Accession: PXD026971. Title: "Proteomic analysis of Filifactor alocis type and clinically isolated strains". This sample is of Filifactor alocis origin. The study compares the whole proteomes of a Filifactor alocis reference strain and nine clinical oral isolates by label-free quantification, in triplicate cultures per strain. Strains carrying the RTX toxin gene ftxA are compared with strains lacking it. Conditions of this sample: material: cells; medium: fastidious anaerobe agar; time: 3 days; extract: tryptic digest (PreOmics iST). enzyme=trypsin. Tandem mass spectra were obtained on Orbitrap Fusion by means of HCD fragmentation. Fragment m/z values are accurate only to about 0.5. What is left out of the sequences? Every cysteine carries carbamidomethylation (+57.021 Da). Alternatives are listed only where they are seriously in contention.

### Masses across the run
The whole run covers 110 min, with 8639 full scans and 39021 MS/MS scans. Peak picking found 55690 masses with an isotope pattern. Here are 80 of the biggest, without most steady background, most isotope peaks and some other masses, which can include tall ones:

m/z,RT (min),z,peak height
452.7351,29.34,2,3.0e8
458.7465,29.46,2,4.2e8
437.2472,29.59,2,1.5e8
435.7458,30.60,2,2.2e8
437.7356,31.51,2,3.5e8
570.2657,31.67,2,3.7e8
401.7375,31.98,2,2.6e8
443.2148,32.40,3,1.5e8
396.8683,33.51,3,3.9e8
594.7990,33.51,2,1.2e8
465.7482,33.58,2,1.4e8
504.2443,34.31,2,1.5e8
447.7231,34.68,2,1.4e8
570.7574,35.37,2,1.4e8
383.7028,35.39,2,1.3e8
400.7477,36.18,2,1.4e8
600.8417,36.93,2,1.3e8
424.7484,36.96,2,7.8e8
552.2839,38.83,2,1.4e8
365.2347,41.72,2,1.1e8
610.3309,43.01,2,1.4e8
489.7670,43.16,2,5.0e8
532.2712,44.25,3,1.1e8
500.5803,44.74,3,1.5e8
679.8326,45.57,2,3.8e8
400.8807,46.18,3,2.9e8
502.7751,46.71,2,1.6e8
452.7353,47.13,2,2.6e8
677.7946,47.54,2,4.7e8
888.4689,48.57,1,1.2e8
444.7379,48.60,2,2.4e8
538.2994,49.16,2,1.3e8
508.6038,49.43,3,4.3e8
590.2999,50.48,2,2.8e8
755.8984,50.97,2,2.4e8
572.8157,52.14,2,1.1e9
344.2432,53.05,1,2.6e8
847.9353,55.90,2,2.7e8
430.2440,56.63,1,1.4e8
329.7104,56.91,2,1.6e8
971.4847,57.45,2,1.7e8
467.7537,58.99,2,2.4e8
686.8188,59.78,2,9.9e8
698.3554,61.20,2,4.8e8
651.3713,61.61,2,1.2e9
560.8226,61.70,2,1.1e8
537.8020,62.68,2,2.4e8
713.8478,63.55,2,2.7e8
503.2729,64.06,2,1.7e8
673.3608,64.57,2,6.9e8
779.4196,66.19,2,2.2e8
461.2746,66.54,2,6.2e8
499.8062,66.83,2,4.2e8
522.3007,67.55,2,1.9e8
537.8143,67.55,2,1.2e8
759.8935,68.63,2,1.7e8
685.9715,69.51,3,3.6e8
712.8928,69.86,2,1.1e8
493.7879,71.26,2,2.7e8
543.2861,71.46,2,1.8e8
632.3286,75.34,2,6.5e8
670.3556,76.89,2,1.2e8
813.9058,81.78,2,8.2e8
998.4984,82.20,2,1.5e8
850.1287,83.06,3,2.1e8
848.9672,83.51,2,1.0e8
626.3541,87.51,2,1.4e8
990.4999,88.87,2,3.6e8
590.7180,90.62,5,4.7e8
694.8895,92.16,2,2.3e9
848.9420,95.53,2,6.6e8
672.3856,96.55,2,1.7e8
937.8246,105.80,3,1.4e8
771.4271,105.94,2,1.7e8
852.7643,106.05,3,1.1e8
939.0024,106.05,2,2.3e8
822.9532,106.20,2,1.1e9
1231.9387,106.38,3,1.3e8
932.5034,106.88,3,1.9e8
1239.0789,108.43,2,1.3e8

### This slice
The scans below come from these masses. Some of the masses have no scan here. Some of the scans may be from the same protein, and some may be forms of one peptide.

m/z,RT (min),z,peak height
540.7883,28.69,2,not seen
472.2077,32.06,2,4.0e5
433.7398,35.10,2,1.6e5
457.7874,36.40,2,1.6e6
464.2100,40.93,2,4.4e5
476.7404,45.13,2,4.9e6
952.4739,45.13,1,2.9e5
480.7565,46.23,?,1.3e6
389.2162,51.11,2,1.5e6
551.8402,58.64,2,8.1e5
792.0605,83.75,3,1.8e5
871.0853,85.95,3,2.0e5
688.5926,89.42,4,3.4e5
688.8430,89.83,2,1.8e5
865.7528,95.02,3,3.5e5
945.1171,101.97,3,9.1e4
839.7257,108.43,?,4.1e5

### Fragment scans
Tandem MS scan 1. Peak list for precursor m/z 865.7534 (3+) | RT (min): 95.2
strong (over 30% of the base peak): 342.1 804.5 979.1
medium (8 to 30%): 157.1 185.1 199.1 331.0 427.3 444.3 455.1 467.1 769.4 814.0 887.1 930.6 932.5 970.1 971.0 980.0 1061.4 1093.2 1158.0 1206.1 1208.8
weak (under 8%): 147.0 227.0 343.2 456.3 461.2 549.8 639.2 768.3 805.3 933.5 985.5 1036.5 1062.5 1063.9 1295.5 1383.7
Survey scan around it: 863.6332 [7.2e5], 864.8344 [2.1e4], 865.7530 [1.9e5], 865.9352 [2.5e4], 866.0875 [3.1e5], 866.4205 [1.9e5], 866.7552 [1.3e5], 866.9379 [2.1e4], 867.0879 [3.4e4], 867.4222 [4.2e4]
Peptide: AIPEDIPSEFNSSFEYGMHLALK
Estimated confidence: almost certain
What each peak is: 979.1: y17²⁺, 804.5: y21³⁺, 427.3: y4-NH3, 1206.1: y21²⁺, 157.1: a2, 930.6: y16²⁺, 970.1: y17-H2O²⁺, 769.4: y7, 1093.2: y19²⁺, 932.5: y8, 1061.4: y9, 444.3: y4, 331.0: y3, 887.1: y15²⁺, 185.1: b2, 1158.0: y20²⁺, 1295.5: y11, 768.3: b14²⁺, 1062.5: y9 isotope, 147.0: y1

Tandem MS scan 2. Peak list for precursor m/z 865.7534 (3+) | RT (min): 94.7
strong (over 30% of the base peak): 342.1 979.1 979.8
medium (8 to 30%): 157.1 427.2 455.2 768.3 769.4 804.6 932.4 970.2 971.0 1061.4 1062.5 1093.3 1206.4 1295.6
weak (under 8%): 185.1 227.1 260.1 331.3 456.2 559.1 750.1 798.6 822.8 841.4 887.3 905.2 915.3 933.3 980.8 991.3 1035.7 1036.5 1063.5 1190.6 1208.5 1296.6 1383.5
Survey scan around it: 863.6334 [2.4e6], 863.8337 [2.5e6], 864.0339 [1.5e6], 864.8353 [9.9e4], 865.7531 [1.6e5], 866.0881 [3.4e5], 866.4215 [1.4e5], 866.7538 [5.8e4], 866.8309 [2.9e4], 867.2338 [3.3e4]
The same precursor as scan 1 and at about the same time. The peaks in common include scan 1's y7, y8, y9, y11, y17²⁺, y19²⁺, y21²⁺ and y21³⁺.
Peptide: AIPEDIPSEFNSSFEYGMHLALK
Estimated confidence: almost certain
What each peak is: 979.1: y17²⁺, 804.6: y21³⁺, 427.2: y4-NH3, 157.1: a2, 1206.4: y21²⁺, 1093.3: y19²⁺, 1295.6: y11, 768.3: b14²⁺, 1061.4: y9, 970.2: y17-H2O²⁺, 932.4: y8, 769.4: y7, 331.3: y3, 1208.5: y10, 185.1: b2, 260.1: y2, 1035.7: y18²⁺, 915.3: y8-NH3, 1296.6: y11 isotope, 1190.6: y10-H2O

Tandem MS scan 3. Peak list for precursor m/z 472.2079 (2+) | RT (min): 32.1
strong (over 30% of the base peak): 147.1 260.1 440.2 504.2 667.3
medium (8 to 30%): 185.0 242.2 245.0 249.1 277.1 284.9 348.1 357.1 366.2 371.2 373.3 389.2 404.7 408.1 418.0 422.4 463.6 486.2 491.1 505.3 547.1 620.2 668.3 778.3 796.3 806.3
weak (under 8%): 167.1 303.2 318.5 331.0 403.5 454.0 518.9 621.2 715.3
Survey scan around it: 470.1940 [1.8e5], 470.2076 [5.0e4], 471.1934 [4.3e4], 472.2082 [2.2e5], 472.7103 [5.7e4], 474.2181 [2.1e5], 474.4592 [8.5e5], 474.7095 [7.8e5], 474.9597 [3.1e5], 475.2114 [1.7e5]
Peptide: M(ox)EYDEIK
Estimated confidence: almost certain
What each peak is: 440.2: b3, 147.1: y1, 260.1: y2, 667.3: y5, 504.2: y4, 249.1: a2, 796.3: y6, 371.2: y3-H2O, 277.1: b2, 668.3: y5 isotope, 389.2: y3, 778.3: y6-H2O, 505.3: y4 isotope, 242.2: y2-H2O, 486.2: y4-H2O

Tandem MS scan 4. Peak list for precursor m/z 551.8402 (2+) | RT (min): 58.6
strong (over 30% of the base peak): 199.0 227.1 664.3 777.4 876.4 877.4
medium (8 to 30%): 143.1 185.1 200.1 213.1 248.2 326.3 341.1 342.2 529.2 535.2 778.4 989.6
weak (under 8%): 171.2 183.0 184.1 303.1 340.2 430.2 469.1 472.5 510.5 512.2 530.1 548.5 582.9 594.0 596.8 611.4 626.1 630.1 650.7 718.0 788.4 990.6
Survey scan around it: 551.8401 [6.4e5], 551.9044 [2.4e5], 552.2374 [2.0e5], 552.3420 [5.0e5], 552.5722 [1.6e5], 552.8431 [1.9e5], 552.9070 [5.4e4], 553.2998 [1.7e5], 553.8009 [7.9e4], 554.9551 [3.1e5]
Peptide: IIVLETSVTK
Estimated confidence: almost certain
What each peak is: 876.4: y8, 199.0: a2, 227.1: b2, 777.4: y7, 877.4: y8 isotope, 664.3: y6, 778.4: y7 isotope, 326.3: b3, 989.6: y9, 535.2: y5, 248.2: y2, 990.6: y9 isotope

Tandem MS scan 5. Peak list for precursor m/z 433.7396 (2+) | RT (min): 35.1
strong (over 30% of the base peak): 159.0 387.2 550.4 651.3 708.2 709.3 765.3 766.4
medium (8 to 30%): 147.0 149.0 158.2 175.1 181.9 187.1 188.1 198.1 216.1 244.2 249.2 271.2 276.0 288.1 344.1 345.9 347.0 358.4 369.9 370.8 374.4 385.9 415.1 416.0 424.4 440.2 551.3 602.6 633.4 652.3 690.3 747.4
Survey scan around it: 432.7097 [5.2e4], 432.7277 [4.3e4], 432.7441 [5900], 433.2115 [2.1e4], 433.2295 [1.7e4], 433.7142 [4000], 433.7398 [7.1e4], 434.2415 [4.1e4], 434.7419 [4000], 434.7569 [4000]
Peptide: TGGTYVLR
Estimated confidence: almost certain
What each peak is: 708.2: y6, 765.3: y7, 550.4: y4, 159.0: b2, 766.4: y7 isotope, 651.3: y5, 387.2: y3, 709.3: y6 isotope, 216.1: b3, 175.1: y1, 288.1: y2, 652.3: y5 isotope, 198.1: b3-H2O, 690.3: y6-H2O, 551.3: y4 isotope

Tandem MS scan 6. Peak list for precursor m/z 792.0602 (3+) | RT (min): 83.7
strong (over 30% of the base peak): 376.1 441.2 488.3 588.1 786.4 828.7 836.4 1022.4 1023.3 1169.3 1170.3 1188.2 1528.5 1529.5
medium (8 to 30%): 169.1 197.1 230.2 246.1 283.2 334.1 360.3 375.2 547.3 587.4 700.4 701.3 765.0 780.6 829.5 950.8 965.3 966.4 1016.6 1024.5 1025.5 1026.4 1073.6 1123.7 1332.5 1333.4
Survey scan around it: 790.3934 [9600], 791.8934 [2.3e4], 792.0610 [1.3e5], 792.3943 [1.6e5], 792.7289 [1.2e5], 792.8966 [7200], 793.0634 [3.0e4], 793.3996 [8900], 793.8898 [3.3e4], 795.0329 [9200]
Peptide: QTLDFLKPVYFGEECTAEVK
Estimated confidence: almost certain
What each peak is: 1022.4: y9, 441.2: b4-NH3, 1023.3: y9 isotope, 828.7: y14²⁺, 1169.3: y10, 836.4: y7, 588.1: b5-NH3, 1528.5: y13, 1170.3: y10 isotope, 700.4: b6-H2O, 1332.5: y11, 1333.4: y11 isotope, 1016.6: y17²⁺, 375.2: y3, 547.3: y5, 246.1: y2, 965.3: y8, 765.0: y13²⁺, 1123.7: y19²⁺, 230.2: b2

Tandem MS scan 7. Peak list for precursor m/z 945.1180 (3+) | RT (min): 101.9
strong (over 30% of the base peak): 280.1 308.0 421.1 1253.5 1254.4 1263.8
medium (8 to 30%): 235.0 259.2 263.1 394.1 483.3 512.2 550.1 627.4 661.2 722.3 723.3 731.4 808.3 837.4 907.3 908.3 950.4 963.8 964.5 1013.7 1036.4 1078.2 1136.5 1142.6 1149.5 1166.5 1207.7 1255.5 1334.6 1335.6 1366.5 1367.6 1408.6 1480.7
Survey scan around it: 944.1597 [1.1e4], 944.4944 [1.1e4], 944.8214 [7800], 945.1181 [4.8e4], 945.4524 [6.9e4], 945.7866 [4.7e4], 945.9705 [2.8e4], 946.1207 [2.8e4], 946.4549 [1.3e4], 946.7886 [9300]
Peptide: CFLEEEVLDFANISTDNNPIHLDK
Estimated confidence: almost certain
What each peak is: 280.1: a2, 1253.5: y11, 308.0: b2, 1254.4: y11 isotope, 421.1: b3, 1263.8: y22²⁺, 907.3: b7, 722.3: y6, 1013.7: y18²⁺, 1078.2: y19²⁺, 1480.7: y13, 1366.5: y12, 1142.6: y20²⁺, 627.4: y11²⁺, 808.3: b6, 512.2: y4, 550.1: b4, 1149.5: y10-NH3, 963.8: y17²⁺, 1166.5: y10, 1367.6: y12 isotope, 950.4: y8, 908.3: b7 isotope, 661.2: b5-H2O

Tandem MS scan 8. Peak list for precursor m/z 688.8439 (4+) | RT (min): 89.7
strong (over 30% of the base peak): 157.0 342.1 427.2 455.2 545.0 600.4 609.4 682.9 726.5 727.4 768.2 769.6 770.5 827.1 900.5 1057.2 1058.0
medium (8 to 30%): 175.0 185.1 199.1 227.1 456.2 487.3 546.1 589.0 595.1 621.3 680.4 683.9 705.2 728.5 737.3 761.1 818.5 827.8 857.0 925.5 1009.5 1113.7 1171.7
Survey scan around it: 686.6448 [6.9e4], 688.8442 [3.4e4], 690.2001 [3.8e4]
Peptide: AIPEDIPSEFNSSFEYGMHLALKR with an M+1 precursor
Estimated confidence: almost certain
What each peak is: 1057.2: y18²⁺, 157.0: a2 or y1-H2O, 726.5: y12²⁺, 545.0: y9²⁺, 827.1: y14²⁺, 682.9: y11²⁺, 769.6: y13²⁺, 609.4: y10²⁺, 768.2: b14²⁺, 900.5: y15²⁺, 600.4: y5, 705.2: y18³⁺, 737.3: y6, 925.5: y8, 487.3: y4, 761.1: y13-H2O²⁺, 621.3: b6-H2O, 185.1: b2, 175.0: y1, 1113.7: y19²⁺

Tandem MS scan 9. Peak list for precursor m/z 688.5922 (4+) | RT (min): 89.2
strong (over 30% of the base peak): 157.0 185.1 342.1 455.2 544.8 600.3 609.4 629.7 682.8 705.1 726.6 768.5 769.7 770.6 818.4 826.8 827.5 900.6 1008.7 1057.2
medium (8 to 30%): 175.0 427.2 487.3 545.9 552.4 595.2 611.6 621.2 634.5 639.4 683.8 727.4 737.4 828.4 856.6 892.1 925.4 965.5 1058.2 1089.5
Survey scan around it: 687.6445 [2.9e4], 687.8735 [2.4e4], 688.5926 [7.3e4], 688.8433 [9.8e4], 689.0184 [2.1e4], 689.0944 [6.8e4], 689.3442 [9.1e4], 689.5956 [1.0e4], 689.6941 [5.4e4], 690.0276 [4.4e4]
Compared with scan 1, the neutral mass is about 156.10 Da heavier. Recurring here: scan 1's b2. Shifted by that mass, divided by the ion's charge: scan 1's y3 to 487.3 (y4 here), y4 to 600.3 (y5 here), y7 to 925.4 (y8 here), y15²⁺ to 965.5 (y16²⁺ here), y16²⁺ to 1008.7 (y17²⁺ here).
Peptide: AIPEDIPSEFNSSFEYGMHLALKR
Estimated confidence: almost certain
What each peak is: 726.6: y12²⁺, 1057.2: y18²⁺, 157.0: a2 or y1-H2O, 769.7: y13²⁺, 900.6: y15²⁺, 826.8: y14²⁺, 609.4: y10²⁺, 682.8: y11²⁺, 1008.7: y17²⁺, 544.8: y9²⁺, 705.1: y18³⁺, 185.1: b2, 600.3: y5, 856.6: y22³⁺, 737.4: y6, 925.4: y8, 621.2: b6-H2O, 175.0: y1, 965.5: y16²⁺, 487.3: y4, 639.4: b6

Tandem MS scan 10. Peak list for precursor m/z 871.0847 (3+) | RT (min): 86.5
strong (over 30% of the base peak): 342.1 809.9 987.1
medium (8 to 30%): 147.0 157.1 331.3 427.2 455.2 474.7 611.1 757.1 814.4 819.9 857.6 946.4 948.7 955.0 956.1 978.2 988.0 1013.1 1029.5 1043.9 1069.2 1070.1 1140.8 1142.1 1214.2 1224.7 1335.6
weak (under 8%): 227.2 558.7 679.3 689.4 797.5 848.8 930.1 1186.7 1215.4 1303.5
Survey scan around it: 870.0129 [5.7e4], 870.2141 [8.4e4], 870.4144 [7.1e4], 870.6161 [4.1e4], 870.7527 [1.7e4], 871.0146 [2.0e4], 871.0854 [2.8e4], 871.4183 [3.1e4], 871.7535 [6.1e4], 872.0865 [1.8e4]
Compared with scan 1, the neutral mass is about 15.99 Da heavier. The peaks in common include that scan's y1 and y3. Shifted by that mass, divided by the ion's charge: that scan's y8 to 948.7, y17²⁺ to 987.1, y21²⁺ to 1214.2, y21³⁺ to 809.9.
Peptide: AIPEDIPSEFNSSFEYGM(ox)HLALK
Estimated confidence: highly likely
What each peak is: 987.1: y17²⁺, 809.9: y21³⁺, 427.2: y4-NH3, 157.1: a2, 1214.2: y21²⁺, 1043.9: y18²⁺, 757.1: y13²⁺, 331.3: y3, 978.2: y17-H2O²⁺, 1140.8: b20²⁺, 948.7: y8, 474.7: y8²⁺, 147.0: y1, 1224.7: y10

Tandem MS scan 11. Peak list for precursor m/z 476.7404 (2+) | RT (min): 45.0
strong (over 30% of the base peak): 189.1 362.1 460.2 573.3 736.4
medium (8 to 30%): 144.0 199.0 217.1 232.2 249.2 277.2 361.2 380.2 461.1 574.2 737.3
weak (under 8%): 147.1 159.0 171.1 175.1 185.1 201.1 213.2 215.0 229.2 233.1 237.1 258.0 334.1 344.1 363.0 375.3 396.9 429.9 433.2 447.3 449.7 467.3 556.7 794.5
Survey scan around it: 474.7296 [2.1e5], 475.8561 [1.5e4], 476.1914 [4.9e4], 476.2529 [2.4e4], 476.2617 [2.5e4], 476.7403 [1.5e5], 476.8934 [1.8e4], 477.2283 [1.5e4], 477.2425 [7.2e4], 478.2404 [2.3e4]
Peptide: DTYLVEGR
Estimated confidence: almost certain
What each peak is: 460.2: y4, 573.3: y5, 736.4: y6, 362.1: b3-H2O, 189.1: a2, 361.2: y3, 232.2: y2, 461.1: y4 isotope, 737.3: y6 isotope, 217.1: b2, 199.0: b2-H2O, 380.2: b3, 215.0: y2-NH3, 363.0: b3-H2O isotope, 175.1: y1, 344.1: y3-NH3

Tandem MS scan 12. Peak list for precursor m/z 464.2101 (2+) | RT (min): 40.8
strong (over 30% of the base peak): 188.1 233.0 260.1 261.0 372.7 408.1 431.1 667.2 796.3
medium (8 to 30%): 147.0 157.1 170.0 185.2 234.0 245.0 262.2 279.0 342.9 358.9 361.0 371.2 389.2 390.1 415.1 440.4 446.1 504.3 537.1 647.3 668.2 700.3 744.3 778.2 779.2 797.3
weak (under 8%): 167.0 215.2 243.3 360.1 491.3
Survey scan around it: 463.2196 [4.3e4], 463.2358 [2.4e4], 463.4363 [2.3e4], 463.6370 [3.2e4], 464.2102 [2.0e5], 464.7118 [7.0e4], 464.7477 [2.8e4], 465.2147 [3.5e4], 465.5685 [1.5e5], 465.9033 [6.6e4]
Compared with scan 3, the neutral mass is about 16.00 Da lighter. The peaks in common include that scan's y1, y2, y3, y5 and y6. Shifted by that mass: scan 3's b2 to 261.0.
Peptide: MEYDEIK
Estimated confidence: almost certain
What each peak is: 667.2: y5, 233.0: a2, 796.3: y6, 261.0: b2, 260.1: y2, 147.0: y1, 797.3: y6 isotope, 371.2: y3-H2O, 389.2: y3

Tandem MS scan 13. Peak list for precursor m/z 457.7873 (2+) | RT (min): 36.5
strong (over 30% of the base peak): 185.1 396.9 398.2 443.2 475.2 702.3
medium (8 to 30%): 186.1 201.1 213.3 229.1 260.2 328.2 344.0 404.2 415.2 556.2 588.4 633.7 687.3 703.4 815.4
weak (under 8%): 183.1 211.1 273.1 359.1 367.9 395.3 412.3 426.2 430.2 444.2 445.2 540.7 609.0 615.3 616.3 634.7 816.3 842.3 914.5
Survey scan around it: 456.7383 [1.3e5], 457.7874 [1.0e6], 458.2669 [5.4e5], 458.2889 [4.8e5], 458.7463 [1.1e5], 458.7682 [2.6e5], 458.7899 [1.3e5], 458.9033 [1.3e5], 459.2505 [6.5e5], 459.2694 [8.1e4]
Peptide: VISGQAVIK
Estimated confidence: highly likely
What each peak is: 702.3: y7, 185.1: a2, 703.4: y7 isotope, 213.3: b2, 260.2: y2, 556.2: b6, 815.4: y8, 615.3: y6, 359.1: y3, 412.3: y4-H2O, 430.2: y4, 816.3: y8 isotope

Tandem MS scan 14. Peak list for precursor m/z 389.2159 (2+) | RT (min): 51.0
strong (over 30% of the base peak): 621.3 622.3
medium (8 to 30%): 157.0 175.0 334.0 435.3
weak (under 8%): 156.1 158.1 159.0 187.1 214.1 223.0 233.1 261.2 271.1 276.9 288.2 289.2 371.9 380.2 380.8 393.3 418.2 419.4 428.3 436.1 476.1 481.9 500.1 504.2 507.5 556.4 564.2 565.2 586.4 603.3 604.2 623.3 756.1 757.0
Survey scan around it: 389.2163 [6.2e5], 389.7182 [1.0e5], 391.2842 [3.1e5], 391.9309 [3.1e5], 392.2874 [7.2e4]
Peptide: GVGEFLR
Estimated confidence: almost certain
What each peak is: 621.3: y5, 622.3: y5 isotope, 175.0: y1, 435.3: y3, 157.0: b2, 418.2: y3-NH3, 436.1: y3 isotope, 271.1: y2-NH3, 564.2: y4, 604.2: y5-NH3, 380.2: precursor-H2O²⁺, 288.2: y2, 214.1: b3

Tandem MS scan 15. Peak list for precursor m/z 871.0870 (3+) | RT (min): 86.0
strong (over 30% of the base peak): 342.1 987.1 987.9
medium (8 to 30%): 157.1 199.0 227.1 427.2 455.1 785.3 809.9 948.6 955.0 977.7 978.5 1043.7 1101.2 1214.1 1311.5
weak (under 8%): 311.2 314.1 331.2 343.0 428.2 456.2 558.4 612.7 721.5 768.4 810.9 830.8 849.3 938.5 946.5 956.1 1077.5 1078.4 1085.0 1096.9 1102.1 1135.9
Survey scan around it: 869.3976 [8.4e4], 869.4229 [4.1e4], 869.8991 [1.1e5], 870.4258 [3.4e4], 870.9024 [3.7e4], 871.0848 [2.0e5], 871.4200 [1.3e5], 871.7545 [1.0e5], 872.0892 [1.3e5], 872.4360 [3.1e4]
Same precursor as scan 10. The peaks in common include scan 10's y3, y17²⁺, y18²⁺, y21²⁺ and y21³⁺.
Peptide: AIPEDIPSEFNSSFEYGM(ox)HLALK
Estimated confidence: almost certain
What each peak is: 987.1: y17²⁺, 809.9: y21³⁺, 427.2: y4-NH3, 1214.1: y21²⁺, 785.3: y7, 157.1: a2, 1043.7: y18²⁺, 1101.2: y19²⁺, 1311.5: y11, 1077.5: y9, 830.8: y14²⁺, 331.2: y3, 428.2: y4-NH3 isotope, 938.5: y16²⁺, 768.4: y7-NH3, 612.7: y10²⁺, 314.1: y3-NH3, 1078.4: y9 isotope

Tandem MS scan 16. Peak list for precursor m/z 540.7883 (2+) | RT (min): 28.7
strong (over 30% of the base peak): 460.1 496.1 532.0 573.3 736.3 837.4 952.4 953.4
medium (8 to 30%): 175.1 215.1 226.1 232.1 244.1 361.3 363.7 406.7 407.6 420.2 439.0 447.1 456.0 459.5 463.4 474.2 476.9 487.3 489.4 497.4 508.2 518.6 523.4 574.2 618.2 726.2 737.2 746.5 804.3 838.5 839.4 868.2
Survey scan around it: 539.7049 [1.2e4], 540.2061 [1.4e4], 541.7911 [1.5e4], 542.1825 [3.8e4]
Against scan 11, the neutral mass is about 128.10 Da heavier. Shared peaks include scan 11's y1, y2, y3, y4, y5 and y6. Shifted by that mass: scan 11's b3 to 508.2 (b4 here).
Peptide: KDTYLVEGR
Estimated confidence: almost certain
What each peak is: 952.4: y8, 837.4: y7, 532.0: precursor-H2O²⁺, 953.4: y8 isotope, 573.3: y5, 460.1: y4, 736.3: y6, 838.5: y7 isotope, 244.1: b2, 232.1: y2, 226.1: b2-H2O, 508.2: b4, 361.3: y3, 737.2: y6 isotope, 574.2: y5 isotope, 215.1: y2-NH3, 476.9: y8²⁺, 175.1: y1

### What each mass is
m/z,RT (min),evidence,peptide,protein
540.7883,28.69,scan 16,KDTYLVEGR,Transporter gate domain protein (D6GTB2)
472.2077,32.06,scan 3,M(ox)EYDEIK,MaoC-like protein (D6GU09)
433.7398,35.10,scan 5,TGGTYVLR,gltX
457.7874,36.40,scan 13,VISGQAVIK,MaoC-like protein (D6GU09)
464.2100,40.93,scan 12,MEYDEIK,MaoC-like protein (D6GU09)
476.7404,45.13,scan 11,DTYLVEGR,Transporter gate domain protein (D6GTB2)
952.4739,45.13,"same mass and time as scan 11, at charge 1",DTYLVEGR,Transporter gate domain protein (D6GTB2)
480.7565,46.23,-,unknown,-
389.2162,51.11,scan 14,GVGEFLR,Transporter gate domain protein (D6GTB2)
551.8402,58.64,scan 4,IIVLETSVTK,MaoC-like protein (D6GU09)
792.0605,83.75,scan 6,QTLDFLKPVYFGEECTAEVK,MaoC-like protein (D6GU09)
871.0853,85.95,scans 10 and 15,AIPEDIPSEFNSSFEYGM(ox)HLALK,Transporter gate domain protein (D6GTB2)
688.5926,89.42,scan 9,AIPEDIPSEFNSSFEYGMHLALKR,Transporter gate domain protein (D6GTB2)
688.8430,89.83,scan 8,AIPEDIPSEFNSSFEYGMHLALKR with an M+1 precursor,Transporter gate domain protein (D6GTB2)
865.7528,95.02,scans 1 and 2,AIPEDIPSEFNSSFEYGMHLALK,Transporter gate domain protein (D6GTB2)
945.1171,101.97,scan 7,CFLEEEVLDFANISTDNNPIHLDK,MaoC-like protein (D6GU09)
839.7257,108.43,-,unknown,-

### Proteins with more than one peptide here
- Scans 1, 2, 8, 9, 10, 11, 14, 15 and 16: 5 peptides of Transporter gate domain protein (HMPREF0389_01350, D6GTB2). These scans cover residues 280-312 and 318-324 of its 464 residues.
- Scans 3, 4, 6, 7, 12 and 13: 5 peptides of MaoC-like protein (HMPREF0389_01599, D6GU09). These scans cover residues 1-7, 17-40, 80-99, 109-118 and 125-133 of its 135 residues.